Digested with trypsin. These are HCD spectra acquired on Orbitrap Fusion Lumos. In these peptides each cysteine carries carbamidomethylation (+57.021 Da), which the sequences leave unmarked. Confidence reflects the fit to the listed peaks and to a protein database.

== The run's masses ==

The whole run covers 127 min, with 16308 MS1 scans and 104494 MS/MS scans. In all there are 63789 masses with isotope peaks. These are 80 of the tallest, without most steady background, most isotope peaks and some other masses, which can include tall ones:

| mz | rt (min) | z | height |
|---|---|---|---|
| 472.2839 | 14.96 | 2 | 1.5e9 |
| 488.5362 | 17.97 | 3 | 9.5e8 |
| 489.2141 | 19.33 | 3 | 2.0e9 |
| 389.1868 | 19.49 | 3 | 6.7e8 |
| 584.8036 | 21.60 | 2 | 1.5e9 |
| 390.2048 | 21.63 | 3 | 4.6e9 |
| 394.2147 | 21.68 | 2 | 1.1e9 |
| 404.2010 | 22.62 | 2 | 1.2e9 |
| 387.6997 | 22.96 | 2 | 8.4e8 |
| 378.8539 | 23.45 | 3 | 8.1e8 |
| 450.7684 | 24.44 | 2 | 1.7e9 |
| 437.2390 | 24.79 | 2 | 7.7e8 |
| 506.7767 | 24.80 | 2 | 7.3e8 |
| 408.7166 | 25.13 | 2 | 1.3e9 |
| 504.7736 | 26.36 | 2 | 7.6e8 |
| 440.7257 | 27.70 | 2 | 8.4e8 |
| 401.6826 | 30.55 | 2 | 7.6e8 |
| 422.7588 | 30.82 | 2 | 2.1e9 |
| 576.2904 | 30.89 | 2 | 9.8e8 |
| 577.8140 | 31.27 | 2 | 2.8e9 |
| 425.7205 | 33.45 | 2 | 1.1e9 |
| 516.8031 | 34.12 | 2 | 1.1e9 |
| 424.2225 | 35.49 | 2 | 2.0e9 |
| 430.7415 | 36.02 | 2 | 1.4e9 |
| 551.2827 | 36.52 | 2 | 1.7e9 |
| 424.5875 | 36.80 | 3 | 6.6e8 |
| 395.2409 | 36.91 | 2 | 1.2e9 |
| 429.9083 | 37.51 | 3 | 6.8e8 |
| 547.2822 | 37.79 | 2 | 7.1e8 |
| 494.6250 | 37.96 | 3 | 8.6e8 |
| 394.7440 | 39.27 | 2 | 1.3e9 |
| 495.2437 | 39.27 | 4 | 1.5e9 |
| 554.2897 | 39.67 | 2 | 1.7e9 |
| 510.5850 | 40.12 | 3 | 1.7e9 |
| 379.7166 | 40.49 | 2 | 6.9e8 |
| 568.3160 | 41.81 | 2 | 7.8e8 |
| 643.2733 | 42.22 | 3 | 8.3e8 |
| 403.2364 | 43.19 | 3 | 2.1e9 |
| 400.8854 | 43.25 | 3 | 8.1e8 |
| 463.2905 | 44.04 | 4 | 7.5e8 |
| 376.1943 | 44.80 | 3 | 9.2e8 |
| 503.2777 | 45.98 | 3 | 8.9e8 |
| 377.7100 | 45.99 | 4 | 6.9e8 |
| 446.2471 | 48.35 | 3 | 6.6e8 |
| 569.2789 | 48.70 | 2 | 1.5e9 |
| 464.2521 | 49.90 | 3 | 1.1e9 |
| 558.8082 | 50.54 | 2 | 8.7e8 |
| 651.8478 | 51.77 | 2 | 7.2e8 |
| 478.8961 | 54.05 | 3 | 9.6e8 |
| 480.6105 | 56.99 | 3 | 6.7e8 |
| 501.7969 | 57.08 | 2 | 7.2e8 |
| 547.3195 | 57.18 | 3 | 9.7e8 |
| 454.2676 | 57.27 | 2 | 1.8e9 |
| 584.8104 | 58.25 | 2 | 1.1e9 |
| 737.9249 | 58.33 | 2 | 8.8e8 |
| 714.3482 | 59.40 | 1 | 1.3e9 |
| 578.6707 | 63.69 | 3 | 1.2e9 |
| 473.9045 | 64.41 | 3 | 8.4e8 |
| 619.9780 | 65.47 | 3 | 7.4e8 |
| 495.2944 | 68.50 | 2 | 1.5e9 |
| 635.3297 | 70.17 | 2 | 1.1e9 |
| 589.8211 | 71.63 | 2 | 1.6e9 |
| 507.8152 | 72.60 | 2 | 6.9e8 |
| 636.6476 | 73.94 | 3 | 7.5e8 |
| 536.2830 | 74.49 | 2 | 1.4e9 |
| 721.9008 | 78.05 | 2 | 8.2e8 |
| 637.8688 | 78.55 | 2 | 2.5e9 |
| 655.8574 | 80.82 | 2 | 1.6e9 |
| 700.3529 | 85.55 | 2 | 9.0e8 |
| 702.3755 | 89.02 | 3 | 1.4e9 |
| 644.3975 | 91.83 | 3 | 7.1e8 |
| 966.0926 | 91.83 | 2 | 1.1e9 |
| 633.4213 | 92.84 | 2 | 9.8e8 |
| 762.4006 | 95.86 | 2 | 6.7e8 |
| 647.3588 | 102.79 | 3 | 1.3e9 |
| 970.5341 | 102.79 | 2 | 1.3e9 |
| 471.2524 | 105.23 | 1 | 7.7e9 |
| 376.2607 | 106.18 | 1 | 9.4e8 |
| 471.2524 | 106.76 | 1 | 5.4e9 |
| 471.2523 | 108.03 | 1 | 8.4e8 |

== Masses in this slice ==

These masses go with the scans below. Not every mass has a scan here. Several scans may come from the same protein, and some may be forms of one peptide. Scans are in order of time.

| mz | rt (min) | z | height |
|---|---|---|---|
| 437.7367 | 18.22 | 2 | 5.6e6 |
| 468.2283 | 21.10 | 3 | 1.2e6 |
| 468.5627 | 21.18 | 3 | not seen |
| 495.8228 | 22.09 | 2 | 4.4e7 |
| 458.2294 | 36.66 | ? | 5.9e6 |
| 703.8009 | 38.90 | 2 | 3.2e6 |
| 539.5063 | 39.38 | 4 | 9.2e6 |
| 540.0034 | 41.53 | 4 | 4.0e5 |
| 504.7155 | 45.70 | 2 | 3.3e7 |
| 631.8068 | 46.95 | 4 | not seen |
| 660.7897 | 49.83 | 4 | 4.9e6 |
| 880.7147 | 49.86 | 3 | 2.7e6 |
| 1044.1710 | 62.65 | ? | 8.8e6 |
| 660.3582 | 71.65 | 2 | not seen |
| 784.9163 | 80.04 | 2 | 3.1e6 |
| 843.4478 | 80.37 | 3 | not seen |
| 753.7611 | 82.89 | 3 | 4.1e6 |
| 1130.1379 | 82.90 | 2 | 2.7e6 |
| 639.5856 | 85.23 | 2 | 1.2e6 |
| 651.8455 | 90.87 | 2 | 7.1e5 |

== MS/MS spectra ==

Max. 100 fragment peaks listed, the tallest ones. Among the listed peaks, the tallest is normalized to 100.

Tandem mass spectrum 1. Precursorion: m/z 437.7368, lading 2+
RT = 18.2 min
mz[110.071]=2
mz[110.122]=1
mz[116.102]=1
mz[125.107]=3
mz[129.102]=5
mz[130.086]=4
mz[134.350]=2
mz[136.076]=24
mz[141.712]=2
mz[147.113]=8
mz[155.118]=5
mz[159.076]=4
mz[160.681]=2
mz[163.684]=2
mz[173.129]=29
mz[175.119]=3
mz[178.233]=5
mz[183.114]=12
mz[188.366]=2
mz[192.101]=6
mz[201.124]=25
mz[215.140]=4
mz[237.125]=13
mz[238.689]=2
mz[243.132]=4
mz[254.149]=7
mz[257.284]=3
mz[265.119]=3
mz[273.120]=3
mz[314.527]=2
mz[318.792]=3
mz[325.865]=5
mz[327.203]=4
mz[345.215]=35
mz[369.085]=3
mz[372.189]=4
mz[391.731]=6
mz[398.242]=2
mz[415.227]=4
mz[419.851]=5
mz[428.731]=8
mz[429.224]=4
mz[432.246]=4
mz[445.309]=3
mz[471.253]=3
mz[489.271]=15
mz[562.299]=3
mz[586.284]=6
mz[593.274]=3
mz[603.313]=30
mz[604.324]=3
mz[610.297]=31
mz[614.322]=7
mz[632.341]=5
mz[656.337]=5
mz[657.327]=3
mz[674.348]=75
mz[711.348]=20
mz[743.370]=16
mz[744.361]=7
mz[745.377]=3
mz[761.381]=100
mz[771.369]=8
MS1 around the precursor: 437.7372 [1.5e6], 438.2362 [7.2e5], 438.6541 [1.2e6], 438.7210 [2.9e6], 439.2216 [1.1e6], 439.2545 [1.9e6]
ID: LSANGSPTK
Confidence: secure
Interpreted peaks:
129.10 y1-H2O
130.09 y1-NH3
147.11 y1
159.08 internal SA
173.13 a2
183.11 b2-H2O
201.12 b2
254.15 b3-H2O
273.12 internal SAN
327.20 y3-H2O
345.22 y3
372.19 y8-H2O++
428.73 parent-H2O++
429.22 parent-NH3++
432.25 y4
471.25 y5-H2O
489.27 y5
586.28 y6-NH3
603.31 y6
656.34 y7-H2O
657.33 y7-NH3
674.35 y7
743.37 y8-H2O
744.36 y8-NH3
761.38 y8

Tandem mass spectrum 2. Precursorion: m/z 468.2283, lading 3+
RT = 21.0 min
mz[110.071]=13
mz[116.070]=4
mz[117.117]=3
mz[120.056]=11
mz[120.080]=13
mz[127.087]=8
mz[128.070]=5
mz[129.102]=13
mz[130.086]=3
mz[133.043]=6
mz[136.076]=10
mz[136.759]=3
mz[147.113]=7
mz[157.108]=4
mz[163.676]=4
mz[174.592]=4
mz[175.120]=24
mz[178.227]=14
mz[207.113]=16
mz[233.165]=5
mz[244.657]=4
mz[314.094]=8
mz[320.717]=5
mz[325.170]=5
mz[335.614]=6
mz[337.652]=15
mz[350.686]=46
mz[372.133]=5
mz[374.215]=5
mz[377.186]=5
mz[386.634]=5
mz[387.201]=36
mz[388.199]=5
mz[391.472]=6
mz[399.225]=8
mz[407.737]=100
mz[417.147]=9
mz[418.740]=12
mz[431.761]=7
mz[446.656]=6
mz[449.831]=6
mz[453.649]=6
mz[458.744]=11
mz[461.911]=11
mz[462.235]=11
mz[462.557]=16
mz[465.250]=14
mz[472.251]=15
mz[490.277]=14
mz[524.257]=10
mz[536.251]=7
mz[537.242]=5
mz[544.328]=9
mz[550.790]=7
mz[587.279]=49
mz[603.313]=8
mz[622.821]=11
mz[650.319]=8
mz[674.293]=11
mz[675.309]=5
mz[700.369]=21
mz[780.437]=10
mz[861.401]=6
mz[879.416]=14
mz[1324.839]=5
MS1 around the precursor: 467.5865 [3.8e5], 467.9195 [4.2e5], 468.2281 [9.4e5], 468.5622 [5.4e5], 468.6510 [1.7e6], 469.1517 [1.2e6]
ID: RGYICQTHPDR
Confidence: secure
Interpreted peaks:
110.07 imm H
133.04 imm C(cam)
136.08 imm Y
157.11 y1-H2O
175.12 y1
387.20 y3
462.56 parent-NH3+++
490.28 b4
524.26 y4
650.32 b5
861.40 b7-H2O
879.42 b7

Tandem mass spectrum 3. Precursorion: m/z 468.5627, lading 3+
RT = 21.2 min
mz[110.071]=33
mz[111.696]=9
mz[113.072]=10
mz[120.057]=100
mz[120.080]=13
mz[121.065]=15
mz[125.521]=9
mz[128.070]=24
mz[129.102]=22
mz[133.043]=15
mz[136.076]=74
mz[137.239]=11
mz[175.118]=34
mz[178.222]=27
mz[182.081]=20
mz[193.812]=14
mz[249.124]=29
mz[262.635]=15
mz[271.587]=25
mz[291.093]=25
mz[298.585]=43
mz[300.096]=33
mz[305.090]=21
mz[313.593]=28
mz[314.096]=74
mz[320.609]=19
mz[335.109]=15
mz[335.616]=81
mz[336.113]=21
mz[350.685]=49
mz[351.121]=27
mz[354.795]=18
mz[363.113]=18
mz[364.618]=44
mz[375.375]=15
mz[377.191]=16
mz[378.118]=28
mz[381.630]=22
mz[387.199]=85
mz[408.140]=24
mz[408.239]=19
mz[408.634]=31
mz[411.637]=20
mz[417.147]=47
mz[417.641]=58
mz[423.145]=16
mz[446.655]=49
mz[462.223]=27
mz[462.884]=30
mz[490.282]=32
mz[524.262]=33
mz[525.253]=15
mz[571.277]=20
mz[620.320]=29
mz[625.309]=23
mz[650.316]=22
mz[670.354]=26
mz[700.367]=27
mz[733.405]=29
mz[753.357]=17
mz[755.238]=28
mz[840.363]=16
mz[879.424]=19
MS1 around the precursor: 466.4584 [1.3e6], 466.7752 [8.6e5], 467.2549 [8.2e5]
ID: RGYICQTHPDR isolated at M+1
Confidence: secure
Interpreted peaks:
110.07 imm H
133.04 imm C(cam)
136.08 imm Y
175.12 y1
262.64 y4++
377.19 b3
387.20 y3
462.22 parent-H2O+++
490.28 b4
524.26 y4
625.31 y5
650.32 b5
753.36 y6
879.42 b7

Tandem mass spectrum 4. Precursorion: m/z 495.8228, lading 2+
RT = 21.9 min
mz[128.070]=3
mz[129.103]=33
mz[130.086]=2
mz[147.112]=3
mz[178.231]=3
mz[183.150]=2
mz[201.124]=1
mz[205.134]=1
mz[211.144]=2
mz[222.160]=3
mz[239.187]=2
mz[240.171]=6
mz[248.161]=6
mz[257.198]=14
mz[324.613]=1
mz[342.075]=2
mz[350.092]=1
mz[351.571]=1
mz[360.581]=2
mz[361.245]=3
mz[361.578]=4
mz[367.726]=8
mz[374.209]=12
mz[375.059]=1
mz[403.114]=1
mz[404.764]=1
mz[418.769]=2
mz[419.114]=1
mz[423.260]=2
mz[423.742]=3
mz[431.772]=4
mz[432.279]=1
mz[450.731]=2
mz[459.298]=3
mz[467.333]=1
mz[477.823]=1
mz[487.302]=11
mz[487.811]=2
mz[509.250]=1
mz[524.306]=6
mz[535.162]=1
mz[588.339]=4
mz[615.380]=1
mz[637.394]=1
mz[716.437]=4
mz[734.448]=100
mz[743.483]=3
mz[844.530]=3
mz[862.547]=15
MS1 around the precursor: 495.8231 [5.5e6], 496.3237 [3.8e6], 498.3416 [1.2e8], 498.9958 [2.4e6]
ID: KKPIYITK
Confidence: secure
Interpreted peaks:
129.10 y1-H2O
130.09 y1-NH3
147.11 y1
183.15 internal PI-CO
211.14 internal PI
239.19 b2-H2O
240.17 b2-NH3
248.16 y2
257.20 b2
361.25 y3
367.73 y6++
374.21 internal PIY
423.26 y7-NH3++
431.77 y7++
467.33 b4
487.30 parent-NH3++
524.31 y4
588.34 internal PIYIT
637.39 y5
716.44 y6-H2O
734.45 y6
743.48 b6
844.53 b7
862.55 y7

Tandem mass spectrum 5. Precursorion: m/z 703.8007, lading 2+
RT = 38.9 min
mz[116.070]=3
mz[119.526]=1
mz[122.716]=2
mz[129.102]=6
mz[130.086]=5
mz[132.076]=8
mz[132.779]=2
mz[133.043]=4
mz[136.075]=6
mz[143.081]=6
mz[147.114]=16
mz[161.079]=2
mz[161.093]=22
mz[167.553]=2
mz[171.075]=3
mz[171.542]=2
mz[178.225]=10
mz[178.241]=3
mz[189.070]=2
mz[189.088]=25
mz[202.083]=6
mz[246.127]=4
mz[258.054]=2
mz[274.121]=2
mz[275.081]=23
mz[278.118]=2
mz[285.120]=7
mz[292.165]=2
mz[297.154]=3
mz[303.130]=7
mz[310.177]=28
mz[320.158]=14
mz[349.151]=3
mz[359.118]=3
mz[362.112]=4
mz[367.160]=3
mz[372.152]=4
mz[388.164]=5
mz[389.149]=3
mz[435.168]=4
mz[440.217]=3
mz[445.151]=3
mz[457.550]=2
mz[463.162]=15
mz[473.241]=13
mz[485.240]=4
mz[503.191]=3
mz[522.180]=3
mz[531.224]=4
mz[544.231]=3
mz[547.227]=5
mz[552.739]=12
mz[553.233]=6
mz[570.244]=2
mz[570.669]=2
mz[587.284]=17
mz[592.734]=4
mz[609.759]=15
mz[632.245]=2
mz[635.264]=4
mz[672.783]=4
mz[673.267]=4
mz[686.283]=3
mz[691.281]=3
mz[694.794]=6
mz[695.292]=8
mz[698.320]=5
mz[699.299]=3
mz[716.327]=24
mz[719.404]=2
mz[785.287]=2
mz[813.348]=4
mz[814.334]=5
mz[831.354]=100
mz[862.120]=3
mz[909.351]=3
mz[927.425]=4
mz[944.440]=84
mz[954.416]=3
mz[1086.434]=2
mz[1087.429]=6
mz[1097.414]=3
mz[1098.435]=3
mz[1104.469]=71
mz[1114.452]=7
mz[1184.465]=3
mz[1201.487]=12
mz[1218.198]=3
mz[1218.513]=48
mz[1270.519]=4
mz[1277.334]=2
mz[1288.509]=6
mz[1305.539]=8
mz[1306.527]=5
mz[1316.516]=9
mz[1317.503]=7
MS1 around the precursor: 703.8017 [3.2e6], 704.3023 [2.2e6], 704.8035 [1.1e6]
ID: TSNCLDENYYK
Confidence: secure
Interpreted peaks:
129.10 y1-H2O
130.09 y1-NH3
133.04 imm C(cam)
136.08 imm Y
147.11 y1
161.09 a2
171.08 b2-H2O
189.09 b2
202.08 internal SN
246.13 internal CL-CO
274.12 internal CL
275.08 internal NC
285.12 b3-H2O
292.17 y2-H2O
303.13 b3
310.18 y2
359.12 internal DEN
362.11 internal SNC
388.16 internal NCL
389.15 internal CLD
435.17 a4
445.15 b4-H2O
463.16 b4
473.24 y3
503.19 internal NCLD
552.74 y8++
587.28 y4
609.76 y9++
673.27 b6-H2O
694.79 parent-H2O++
695.29 parent-NH3++
698.32 y5-H2O
699.30 y5-NH3
716.33 y5
813.35 y6-H2O
814.33 y6-NH3
831.35 y6
944.44 y7
1097.41 b9
1104.47 y8
1201.49 y9-NH3
1218.51 y9
1288.51 y10-NH3
1305.54 y10

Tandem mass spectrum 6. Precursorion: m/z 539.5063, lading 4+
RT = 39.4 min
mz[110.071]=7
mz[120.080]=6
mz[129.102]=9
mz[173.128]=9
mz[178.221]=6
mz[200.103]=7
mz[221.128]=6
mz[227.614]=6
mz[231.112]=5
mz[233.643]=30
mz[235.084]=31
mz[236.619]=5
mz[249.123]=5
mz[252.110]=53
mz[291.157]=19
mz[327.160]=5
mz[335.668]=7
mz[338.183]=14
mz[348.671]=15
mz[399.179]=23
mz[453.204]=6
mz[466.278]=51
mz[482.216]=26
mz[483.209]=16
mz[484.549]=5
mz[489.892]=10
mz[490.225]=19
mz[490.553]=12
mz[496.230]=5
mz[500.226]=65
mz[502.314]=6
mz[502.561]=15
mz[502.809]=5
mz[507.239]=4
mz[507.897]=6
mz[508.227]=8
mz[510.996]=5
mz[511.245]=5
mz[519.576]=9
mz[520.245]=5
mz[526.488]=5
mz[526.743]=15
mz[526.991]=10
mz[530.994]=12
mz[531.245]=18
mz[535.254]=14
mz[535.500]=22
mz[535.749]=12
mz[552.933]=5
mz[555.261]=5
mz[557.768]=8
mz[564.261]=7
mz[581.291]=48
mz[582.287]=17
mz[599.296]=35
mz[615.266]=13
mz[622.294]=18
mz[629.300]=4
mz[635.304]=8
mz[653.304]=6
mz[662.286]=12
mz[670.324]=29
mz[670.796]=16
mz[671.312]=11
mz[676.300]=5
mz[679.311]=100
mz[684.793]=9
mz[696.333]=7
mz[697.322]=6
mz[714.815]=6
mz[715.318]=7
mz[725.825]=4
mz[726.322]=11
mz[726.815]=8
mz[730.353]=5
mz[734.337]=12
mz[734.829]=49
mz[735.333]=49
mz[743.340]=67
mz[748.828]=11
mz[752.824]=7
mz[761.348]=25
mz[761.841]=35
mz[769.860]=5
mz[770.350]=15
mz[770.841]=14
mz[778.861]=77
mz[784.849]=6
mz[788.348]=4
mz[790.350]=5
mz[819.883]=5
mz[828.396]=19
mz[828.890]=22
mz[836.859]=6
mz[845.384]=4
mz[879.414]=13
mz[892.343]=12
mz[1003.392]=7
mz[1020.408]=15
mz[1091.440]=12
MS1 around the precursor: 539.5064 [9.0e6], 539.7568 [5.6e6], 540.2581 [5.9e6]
ID: NHFTVAQNERFDDDYRK
Confidence: secure
Interpreted peaks:
110.07 imm H
120.08 imm F
129.10 y1-H2O
200.10 internal AQ
221.13 internal FT-CO
231.11 internal FT-H2O
233.64 y3++
235.08 b2-NH3
249.12 internal FT
252.11 b2
291.16 y4++
327.16 b6-NH3++
335.67 b6++
348.67 y5++
399.18 b3
453.20 y10+++
466.28 y3
482.22 b4-H2O
500.23 b4
511.00 y16++++
511.25 y16++++ iso1
519.58 y12+++
535.25 parent-NH3++++
535.50 parent-NH3++++ iso1
535.75 parent-NH3++++ iso2
557.77 y8++
581.29 b5-H2O
599.30 b5
622.29 y9++
635.30 y15+++
653.30 b6-NH3
670.80 y10-NH3++
679.31 y10++
696.33 y5
734.34 y11-H2O++
734.83 y11-NH3++
735.33 y11-NH3++ iso1
743.34 y11++
769.86 y12-H2O++
770.35 y12-NH3++
778.86 y12++
819.88 y13-NH3++
828.40 y13++
836.86 b14-NH3++

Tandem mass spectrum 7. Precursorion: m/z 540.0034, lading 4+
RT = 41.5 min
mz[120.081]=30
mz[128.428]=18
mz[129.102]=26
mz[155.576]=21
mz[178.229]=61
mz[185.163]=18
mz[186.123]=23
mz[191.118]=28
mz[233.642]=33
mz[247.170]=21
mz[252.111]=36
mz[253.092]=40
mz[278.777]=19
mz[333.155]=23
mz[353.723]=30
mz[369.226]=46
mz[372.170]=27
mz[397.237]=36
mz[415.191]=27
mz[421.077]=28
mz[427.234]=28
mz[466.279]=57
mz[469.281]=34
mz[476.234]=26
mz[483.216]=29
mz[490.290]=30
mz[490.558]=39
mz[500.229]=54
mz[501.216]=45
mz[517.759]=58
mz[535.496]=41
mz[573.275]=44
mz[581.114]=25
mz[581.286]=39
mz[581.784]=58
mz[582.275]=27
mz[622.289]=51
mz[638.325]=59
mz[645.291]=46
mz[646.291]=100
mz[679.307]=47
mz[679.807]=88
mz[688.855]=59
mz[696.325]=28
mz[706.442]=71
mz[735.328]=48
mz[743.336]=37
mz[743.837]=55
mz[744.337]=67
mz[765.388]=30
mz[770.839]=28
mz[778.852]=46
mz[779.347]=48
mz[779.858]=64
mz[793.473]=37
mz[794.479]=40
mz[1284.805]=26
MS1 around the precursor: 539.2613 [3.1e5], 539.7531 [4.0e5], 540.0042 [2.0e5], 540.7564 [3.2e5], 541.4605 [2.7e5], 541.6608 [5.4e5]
ID: N[Deamidated]HFTVAQNERFDDDYRK isolated at M+1
Confidence: uncertain
Could also be: NHFTVAQN[Deamidated]ERFDDDYRK isolated at M+1 (outside chance); NHFTVAQ[Deamidated]NERFDDDYRK isolated at M+1 (outside chance)
Interpreted peaks, taking the likeliest candidate:
120.08 imm F
129.10 y1-H2O
233.64 y3++
253.09 b2
372.17 a3
415.19 y9+++
466.28 y3
501.22 b4
535.50 parent-NH3++++
582.28 b5-H2O
622.29 y9++
679.31 y10++
679.81 y10++ iso1
696.33 y5
743.34 y11++
743.84 y11++ iso1
744.34 y11++ iso2
778.85 y12++
779.35 b13-H2O++

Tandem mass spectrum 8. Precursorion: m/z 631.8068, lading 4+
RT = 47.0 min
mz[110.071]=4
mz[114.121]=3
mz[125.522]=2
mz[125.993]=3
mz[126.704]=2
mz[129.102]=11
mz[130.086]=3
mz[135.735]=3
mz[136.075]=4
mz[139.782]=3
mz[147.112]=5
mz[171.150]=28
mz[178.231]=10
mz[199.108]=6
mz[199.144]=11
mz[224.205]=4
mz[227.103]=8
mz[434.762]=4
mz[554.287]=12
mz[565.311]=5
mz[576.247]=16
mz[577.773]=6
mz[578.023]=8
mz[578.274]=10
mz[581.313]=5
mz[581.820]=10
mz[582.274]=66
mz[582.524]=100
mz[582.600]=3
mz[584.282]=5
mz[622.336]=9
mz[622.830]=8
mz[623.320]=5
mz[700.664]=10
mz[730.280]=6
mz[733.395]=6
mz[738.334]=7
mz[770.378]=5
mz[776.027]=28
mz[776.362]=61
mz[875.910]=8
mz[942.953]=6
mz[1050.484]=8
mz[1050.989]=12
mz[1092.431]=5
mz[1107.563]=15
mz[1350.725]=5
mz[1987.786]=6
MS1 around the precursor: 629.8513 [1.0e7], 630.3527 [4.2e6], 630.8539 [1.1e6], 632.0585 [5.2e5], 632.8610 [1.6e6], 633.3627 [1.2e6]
ID: VVPESQCQMETKPLAIHPCGDK
Confidence: probable
Interpreted peaks:
110.07 imm H
129.10 y1-H2O
130.09 y1-NH3
147.11 y1
171.15 a2
199.14 b2
554.29 y10++
576.25 y5
582.27 y20++++
582.52 y20++++ iso1
700.66 y18+++
730.28 internal PESQCQ
776.03 y20+++
776.36 y20+++ iso1
942.95 y16++
1050.48 y18++
1050.99 y18++ iso1
1107.56 y10

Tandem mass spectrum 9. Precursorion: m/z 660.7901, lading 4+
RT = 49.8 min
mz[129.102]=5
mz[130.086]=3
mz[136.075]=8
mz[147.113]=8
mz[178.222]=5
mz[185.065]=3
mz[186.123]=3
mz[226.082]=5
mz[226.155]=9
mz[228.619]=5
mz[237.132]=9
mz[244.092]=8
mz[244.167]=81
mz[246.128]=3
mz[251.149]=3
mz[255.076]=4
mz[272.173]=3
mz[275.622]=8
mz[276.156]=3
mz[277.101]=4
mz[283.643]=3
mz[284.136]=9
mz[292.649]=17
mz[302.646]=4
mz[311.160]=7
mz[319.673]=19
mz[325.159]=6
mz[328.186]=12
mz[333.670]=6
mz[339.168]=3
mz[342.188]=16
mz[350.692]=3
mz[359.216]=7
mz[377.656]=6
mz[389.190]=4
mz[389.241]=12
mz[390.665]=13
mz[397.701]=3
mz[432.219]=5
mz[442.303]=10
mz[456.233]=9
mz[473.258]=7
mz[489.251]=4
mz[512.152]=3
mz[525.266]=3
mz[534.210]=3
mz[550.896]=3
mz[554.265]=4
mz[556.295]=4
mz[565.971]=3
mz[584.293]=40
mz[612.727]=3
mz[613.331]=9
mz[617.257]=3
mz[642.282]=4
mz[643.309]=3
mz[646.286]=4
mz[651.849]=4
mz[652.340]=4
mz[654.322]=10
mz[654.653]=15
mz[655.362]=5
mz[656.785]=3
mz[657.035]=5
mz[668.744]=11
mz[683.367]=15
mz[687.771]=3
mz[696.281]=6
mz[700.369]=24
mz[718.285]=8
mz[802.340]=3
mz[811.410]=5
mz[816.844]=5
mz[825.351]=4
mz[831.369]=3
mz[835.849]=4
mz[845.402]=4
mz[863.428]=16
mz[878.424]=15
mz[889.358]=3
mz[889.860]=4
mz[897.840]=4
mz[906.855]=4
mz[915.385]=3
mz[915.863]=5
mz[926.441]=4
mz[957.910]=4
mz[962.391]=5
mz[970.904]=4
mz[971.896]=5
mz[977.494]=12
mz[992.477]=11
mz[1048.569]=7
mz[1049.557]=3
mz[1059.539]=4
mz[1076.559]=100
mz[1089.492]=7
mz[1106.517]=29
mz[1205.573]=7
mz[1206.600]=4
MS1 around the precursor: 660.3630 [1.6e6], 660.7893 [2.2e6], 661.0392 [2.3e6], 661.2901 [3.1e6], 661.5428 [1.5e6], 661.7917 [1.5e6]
ID: GRQNQVQDNENVVNEYSSHLEK and an iron(III) ion in place of three protons (+52.911 Da), position not fixed by the fragments
Confidence: probable
Interpreted peaks:
129.10 y1-H2O
130.09 y1-NH3
136.08 imm Y
147.11 y1
228.62 b4++
276.16 y2
283.64 b5-H2O++
284.14 b5-NH3++
292.65 b5++
325.16 b3-NH3
333.67 b6-NH3++
342.19 b3
389.24 y3
397.70 b7-NH3++
432.22 y7++
456.23 b4
534.21 y13+++
556.30 a5
584.29 b5
613.33 y5
655.36 a6
668.74 b11++
683.37 b6
700.37 y6
718.29 b12++
811.41 b7
845.40 y7-H2O
863.43 y7
889.36 b15++
889.86 b15++ iso1
906.86 y15-NH3++
926.44 b8
962.39 b16-NH3++
970.90 b16++
992.48 y8
1089.49 y9-NH3
1106.52 y9
1205.57 y10

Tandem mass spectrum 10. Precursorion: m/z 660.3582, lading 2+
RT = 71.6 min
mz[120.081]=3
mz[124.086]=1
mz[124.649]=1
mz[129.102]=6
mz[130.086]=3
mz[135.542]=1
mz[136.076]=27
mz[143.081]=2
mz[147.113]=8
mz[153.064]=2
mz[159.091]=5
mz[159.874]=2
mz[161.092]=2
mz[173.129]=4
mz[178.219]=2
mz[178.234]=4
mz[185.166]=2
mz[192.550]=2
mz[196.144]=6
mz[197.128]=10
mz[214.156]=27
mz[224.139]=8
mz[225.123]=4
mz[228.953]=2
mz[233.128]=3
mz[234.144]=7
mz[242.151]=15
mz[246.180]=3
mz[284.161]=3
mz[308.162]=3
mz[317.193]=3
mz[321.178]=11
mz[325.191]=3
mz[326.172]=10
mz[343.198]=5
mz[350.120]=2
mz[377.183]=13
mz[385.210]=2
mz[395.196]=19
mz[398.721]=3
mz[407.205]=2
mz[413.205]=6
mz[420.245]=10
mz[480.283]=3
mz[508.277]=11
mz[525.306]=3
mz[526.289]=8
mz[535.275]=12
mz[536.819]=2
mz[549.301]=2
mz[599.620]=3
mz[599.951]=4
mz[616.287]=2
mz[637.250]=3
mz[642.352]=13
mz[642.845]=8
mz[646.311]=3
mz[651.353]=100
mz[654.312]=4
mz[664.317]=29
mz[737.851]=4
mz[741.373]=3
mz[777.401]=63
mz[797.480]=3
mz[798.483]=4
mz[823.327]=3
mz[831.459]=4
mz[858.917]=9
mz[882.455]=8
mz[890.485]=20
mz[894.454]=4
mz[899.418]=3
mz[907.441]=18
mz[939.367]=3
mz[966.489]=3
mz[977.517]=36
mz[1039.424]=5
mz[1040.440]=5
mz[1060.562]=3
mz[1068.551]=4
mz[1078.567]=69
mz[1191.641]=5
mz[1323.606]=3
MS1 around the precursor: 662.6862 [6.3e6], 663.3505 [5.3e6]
ID: QLTSLLEDVSSK
Confidence: secure
Interpreted peaks:
129.10 y1-H2O
130.09 y1-NH3
147.11 y1
214.16 a2
224.14 b2-H2O
225.12 b2-NH3
234.14 y2
242.15 b2
321.18 y3
325.19 b3-H2O
326.17 b3-NH3
343.20 b3
413.21 b4-NH3
420.25 y4
525.31 b5-H2O
526.29 b5-NH3
535.28 y5
646.31 y6-H2O
651.35 parent-H2O++
664.32 y6
777.40 y7
882.46 b8-H2O
890.49 y8
977.52 y9
1060.56 y10-H2O
1068.55 b10-H2O
1078.57 y10
1191.64 y11

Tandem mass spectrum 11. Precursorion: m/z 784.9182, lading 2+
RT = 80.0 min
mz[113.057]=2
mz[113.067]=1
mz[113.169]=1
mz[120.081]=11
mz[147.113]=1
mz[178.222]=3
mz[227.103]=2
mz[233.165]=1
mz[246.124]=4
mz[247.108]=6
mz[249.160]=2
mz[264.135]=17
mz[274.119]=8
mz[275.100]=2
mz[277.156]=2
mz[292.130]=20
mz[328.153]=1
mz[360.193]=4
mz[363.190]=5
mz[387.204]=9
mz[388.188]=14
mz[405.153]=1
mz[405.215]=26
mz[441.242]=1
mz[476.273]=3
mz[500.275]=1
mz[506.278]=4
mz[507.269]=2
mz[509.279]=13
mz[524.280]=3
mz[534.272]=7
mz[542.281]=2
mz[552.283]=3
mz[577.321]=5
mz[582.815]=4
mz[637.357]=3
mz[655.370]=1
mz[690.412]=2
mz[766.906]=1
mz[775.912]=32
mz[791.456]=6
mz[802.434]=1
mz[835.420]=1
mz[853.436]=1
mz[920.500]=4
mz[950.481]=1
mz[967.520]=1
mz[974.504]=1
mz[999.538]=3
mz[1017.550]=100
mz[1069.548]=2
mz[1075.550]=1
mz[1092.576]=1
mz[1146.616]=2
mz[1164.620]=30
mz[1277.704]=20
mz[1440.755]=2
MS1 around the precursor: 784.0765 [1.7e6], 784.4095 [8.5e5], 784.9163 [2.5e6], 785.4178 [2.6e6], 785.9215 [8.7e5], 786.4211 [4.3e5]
ID: QYLFPETLTISEK
Confidence: secure
Interpreted peaks:
120.08 imm F
147.11 y1
227.10 internal PE
249.16 internal YL-CO
264.14 a2
274.12 b2-H2O
277.16 internal YL
292.13 b2
328.15 internal PET
363.19 y3
387.20 b3-H2O
388.19 b3-NH3
405.22 b3
476.27 y4
500.28 y9-H2O++
509.28 y9++
534.27 b4-H2O
542.28 internal PETLT
552.28 b4
577.32 y5
582.82 y10++
655.37 internal PETLTI
690.41 y6
775.91 parent-H2O++
791.46 y7
920.50 y8
974.50 b8-H2O
999.54 y9-H2O
1017.55 y9
1075.55 b9-H2O
1146.62 y10-H2O
1164.62 y10
1277.70 y11
1440.76 y12

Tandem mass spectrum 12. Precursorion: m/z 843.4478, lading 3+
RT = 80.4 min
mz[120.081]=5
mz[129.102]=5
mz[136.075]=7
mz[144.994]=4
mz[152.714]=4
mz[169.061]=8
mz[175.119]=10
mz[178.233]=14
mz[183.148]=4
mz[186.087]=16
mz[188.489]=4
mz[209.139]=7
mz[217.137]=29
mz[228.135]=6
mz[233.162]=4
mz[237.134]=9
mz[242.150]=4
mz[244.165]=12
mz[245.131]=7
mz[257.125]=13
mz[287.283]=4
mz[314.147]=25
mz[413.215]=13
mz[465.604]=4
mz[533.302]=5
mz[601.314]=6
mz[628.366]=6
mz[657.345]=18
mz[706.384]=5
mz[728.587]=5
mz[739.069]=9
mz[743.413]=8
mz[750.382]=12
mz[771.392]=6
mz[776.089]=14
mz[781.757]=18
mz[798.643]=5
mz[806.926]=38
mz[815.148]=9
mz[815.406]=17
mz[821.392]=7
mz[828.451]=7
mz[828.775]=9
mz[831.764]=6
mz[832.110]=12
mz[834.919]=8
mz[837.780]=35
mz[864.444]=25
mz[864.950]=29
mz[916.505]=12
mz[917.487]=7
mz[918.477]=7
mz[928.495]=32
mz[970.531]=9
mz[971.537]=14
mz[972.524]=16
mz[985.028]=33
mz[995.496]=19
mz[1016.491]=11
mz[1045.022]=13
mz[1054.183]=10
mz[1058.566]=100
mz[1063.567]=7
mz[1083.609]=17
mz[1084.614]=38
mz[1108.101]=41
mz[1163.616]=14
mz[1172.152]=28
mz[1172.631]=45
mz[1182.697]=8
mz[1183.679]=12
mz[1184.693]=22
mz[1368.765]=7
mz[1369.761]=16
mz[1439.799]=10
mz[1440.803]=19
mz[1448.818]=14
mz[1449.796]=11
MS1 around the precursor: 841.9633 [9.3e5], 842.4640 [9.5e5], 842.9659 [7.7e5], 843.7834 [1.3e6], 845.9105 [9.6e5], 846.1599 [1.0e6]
ID: GQQVFLKDIWPTRDEIQAVER
Confidence: secure
Interpreted peaks:
120.08 imm F
169.06 b2-NH3
175.12 y1
186.09 b2
314.15 b3
413.22 b4
657.35 y11++
739.07 y18+++
750.38 y12++
781.76 y19+++
806.93 y13++
837.78 parent-NH3+++
864.44 y14++
864.95 y14++ iso1
916.51 b8
928.50 y15++
985.03 y16++
1058.57 y17++
1063.57 b18++
1108.10 y18++
1163.62 y19-NH3++

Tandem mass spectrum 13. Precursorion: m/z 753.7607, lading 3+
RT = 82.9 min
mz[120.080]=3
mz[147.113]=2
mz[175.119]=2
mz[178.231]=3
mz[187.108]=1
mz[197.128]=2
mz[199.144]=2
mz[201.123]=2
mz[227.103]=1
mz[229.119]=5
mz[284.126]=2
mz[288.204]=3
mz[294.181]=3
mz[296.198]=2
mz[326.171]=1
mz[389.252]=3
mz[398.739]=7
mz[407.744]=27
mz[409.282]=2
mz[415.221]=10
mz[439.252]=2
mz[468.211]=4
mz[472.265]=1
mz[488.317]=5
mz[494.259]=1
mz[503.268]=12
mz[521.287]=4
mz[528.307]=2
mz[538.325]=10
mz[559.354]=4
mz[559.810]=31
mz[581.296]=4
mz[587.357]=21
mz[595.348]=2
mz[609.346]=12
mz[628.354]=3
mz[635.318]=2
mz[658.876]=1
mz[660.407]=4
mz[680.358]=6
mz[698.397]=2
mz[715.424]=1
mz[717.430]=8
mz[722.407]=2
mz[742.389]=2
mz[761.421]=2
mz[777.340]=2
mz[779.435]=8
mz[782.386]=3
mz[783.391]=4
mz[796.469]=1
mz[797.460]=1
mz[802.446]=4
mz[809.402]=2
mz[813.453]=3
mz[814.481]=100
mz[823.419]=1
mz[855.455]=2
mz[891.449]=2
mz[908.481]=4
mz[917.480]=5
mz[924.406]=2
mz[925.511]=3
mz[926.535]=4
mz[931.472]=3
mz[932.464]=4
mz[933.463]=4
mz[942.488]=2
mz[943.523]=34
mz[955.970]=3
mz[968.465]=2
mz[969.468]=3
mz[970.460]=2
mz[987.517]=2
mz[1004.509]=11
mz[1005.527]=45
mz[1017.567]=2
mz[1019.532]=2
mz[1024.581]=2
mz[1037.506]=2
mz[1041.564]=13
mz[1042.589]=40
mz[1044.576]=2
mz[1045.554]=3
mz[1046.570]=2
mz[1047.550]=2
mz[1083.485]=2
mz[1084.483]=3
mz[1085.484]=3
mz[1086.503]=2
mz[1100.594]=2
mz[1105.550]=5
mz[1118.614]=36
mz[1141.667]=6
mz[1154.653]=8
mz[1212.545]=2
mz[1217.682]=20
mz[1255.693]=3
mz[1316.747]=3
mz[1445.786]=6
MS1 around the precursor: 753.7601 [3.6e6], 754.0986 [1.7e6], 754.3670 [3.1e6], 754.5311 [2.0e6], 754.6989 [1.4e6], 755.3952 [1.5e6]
ID: VPVIEPSGPELVVEPGTAVTLR
Confidence: probable
Interpreted peaks:
175.12 y1
197.13 b2
199.14 internal VV
201.12 internal VT
227.10 internal EP
229.12 internal VE
284.13 internal GPE
288.20 y2
296.20 b3
326.17 internal VEP
389.25 y3
398.74 y8-H2O++
407.74 y8++
409.28 b4
468.21 internal PSGPE
472.27 y9++
488.32 y4
538.33 b5
559.35 y5
581.30 internal PSGPEL
660.41 y6
717.43 y7
722.41 b7
761.42 b8-H2O
779.44 b8
796.47 y8-H2O
797.46 y8-NH3
814.48 y8
917.48 y18-NH3++
925.51 y9-H2O
943.52 y9
987.52 b10-H2O
1005.53 b10
1024.58 y10-H2O
1042.59 y10
1100.59 b11-H2O
1118.61 b11
1141.67 y11
1217.68 b12
1316.75 b13
1445.79 b14

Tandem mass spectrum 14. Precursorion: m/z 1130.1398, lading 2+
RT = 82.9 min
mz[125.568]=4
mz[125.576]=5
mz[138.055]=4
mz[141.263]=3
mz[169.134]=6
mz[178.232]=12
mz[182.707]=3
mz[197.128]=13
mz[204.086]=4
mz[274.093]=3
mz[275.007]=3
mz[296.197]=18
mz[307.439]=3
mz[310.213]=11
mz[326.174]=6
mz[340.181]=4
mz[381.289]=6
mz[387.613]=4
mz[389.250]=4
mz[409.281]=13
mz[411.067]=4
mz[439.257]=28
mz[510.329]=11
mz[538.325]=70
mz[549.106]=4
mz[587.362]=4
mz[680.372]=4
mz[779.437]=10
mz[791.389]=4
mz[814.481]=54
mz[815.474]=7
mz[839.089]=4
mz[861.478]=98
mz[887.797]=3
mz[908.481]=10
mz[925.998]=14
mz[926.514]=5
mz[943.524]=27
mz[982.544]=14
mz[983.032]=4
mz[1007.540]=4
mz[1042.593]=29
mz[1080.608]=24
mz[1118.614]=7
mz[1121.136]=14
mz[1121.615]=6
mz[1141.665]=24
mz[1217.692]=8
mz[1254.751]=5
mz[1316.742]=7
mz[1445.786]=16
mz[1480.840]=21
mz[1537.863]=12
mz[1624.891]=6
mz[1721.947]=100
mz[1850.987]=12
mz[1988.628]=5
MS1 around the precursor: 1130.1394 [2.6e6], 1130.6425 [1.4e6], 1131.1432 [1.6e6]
The same neutral mass as scan 13, at another charge and at about the same time. Recurring here: that scan's b12, b13, b14, y3, y8, y9, y10 and y11.
ID: VPVIEPSGPELVVEPGTAVTLR
Confidence: secure
Interpreted peaks:
169.13 a2
197.13 b2
296.20 b3
310.21 internal PVI
326.17 internal VEP
381.29 a4
389.25 y3
409.28 b4
439.26 internal PVIE
510.33 a5
538.33 b5
779.44 b8
814.48 y8
861.48 y17++
926.00 y18++
943.52 y9
982.54 y19++
1042.59 y10
1080.61 y21++
1118.61 b11
1121.14 parent-H2O++
1121.62 parent-NH3++
1141.67 y11
1217.69 b12
1254.75 y12
1316.74 b13
1445.79 b14
1480.84 y14
1537.86 y15
1624.89 y16
1721.95 y17
1850.99 y18

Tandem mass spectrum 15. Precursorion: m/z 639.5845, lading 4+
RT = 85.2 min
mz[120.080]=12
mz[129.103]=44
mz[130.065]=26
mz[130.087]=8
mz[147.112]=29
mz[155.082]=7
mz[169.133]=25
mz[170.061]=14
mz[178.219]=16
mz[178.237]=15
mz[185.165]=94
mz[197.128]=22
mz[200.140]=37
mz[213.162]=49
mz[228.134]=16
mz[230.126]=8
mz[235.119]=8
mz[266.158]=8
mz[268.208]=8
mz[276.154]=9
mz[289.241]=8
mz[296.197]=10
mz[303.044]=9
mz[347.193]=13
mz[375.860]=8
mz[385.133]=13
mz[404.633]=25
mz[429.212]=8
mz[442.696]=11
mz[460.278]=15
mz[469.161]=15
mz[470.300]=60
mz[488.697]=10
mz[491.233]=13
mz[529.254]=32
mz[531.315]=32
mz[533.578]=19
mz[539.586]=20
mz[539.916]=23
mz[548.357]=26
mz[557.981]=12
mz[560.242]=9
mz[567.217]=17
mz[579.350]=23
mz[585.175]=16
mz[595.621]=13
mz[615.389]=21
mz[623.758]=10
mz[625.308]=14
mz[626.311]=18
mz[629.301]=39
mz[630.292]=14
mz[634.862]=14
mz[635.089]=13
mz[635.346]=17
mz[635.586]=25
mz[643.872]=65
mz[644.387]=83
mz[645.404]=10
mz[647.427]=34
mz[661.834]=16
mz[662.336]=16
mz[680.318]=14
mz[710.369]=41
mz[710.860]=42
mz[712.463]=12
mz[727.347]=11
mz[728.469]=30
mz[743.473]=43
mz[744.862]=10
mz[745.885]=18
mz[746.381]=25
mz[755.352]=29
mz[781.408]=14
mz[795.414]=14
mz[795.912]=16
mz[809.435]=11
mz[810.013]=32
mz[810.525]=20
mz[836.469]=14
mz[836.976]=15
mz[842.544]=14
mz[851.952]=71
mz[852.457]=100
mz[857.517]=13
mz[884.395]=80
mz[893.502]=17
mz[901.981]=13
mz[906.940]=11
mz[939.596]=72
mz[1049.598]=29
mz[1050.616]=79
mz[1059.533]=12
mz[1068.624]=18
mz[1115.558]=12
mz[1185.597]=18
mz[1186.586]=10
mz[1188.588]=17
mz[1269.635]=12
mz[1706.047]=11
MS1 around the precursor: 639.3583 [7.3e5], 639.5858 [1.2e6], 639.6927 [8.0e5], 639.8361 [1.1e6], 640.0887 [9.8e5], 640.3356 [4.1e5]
ID: no reliable match

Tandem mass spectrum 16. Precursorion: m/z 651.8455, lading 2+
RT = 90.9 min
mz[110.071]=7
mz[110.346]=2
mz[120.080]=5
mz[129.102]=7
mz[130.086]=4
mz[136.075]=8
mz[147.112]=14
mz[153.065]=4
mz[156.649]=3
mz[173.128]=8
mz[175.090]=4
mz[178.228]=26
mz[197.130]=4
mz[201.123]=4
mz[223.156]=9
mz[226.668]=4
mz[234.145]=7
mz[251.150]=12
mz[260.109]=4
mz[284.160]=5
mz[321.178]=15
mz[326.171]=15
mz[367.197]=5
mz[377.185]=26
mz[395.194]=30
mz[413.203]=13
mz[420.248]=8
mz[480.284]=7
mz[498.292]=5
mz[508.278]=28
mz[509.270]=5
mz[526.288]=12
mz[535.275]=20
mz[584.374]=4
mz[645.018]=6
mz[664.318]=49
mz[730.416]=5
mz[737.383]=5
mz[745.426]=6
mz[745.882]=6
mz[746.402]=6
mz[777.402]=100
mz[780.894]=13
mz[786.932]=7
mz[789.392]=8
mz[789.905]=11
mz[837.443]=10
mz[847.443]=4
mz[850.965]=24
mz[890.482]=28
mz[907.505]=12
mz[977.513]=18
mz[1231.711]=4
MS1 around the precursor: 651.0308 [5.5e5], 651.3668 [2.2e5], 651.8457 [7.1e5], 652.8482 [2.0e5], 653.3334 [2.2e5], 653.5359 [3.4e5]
Relative to scan 10, the neutral mass is about 17.03 Da lighter. Shared peaks include scan 10's y2, y3, y4, y5, y6, y7, y8 and y9. Moved by the same mass: that scan's b3 to 326.17.
ID: [Gln->pyro-Glu]-QLTSLLEDVSSK
Confidence: secure
Interpreted peaks:
129.10 y1-H2O
130.09 y1-NH3
147.11 y1
173.13 internal SL-CO
197.13 a2
201.12 internal SL
234.15 y2
321.18 y3
326.17 b3
395.19 b4-H2O
413.20 b4
420.25 y4
498.29 a5
508.28 b5-H2O
509.27 b5-NH3
526.29 b5
535.28 y5
664.32 y6
777.40 y7
890.48 y8
977.51 y9

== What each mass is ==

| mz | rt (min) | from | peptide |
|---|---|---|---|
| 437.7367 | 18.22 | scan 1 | LSANGSPTK |
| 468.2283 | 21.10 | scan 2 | RGYICQTHPDR |
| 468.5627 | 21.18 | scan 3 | RGYICQTHPDR isolated at M+1 |
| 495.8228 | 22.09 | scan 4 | KKPIYITK |
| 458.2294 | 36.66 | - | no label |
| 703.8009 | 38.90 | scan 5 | TSNCLDENYYK |
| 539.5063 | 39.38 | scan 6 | NHFTVAQNERFDDDYRK |
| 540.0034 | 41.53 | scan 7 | N[Deamidated]HFTVAQNERFDDDYRK isolated at M+1 (uncertain) |
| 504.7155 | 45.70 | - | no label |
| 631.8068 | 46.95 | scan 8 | VVPESQCQMETKPLAIHPCGDK |
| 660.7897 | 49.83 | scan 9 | GRQNQVQDNENVVNEYSSHLEK and an iron(III) ion in place of three protons (+52.911 Da), position not fixed by the fragments |
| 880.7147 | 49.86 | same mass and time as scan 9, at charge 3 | GRQNQVQDNENVVNEYSSHLEK with an iron(III) ion in place of three protons (+52.911 Da) (unlocalised) |
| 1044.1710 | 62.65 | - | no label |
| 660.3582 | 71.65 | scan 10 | QLTSLLEDVSSK |
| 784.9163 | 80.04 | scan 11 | QYLFPETLTISEK |
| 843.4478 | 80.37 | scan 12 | GQQVFLKDIWPTRDEIQAVER |
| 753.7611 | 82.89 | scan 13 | VPVIEPSGPELVVEPGTAVTLR |
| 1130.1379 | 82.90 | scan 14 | VPVIEPSGPELVVEPGTAVTLR |
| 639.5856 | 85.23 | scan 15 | no label |
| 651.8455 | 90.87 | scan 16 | [Gln->pyro-Glu]-QLTSLLEDVSSK |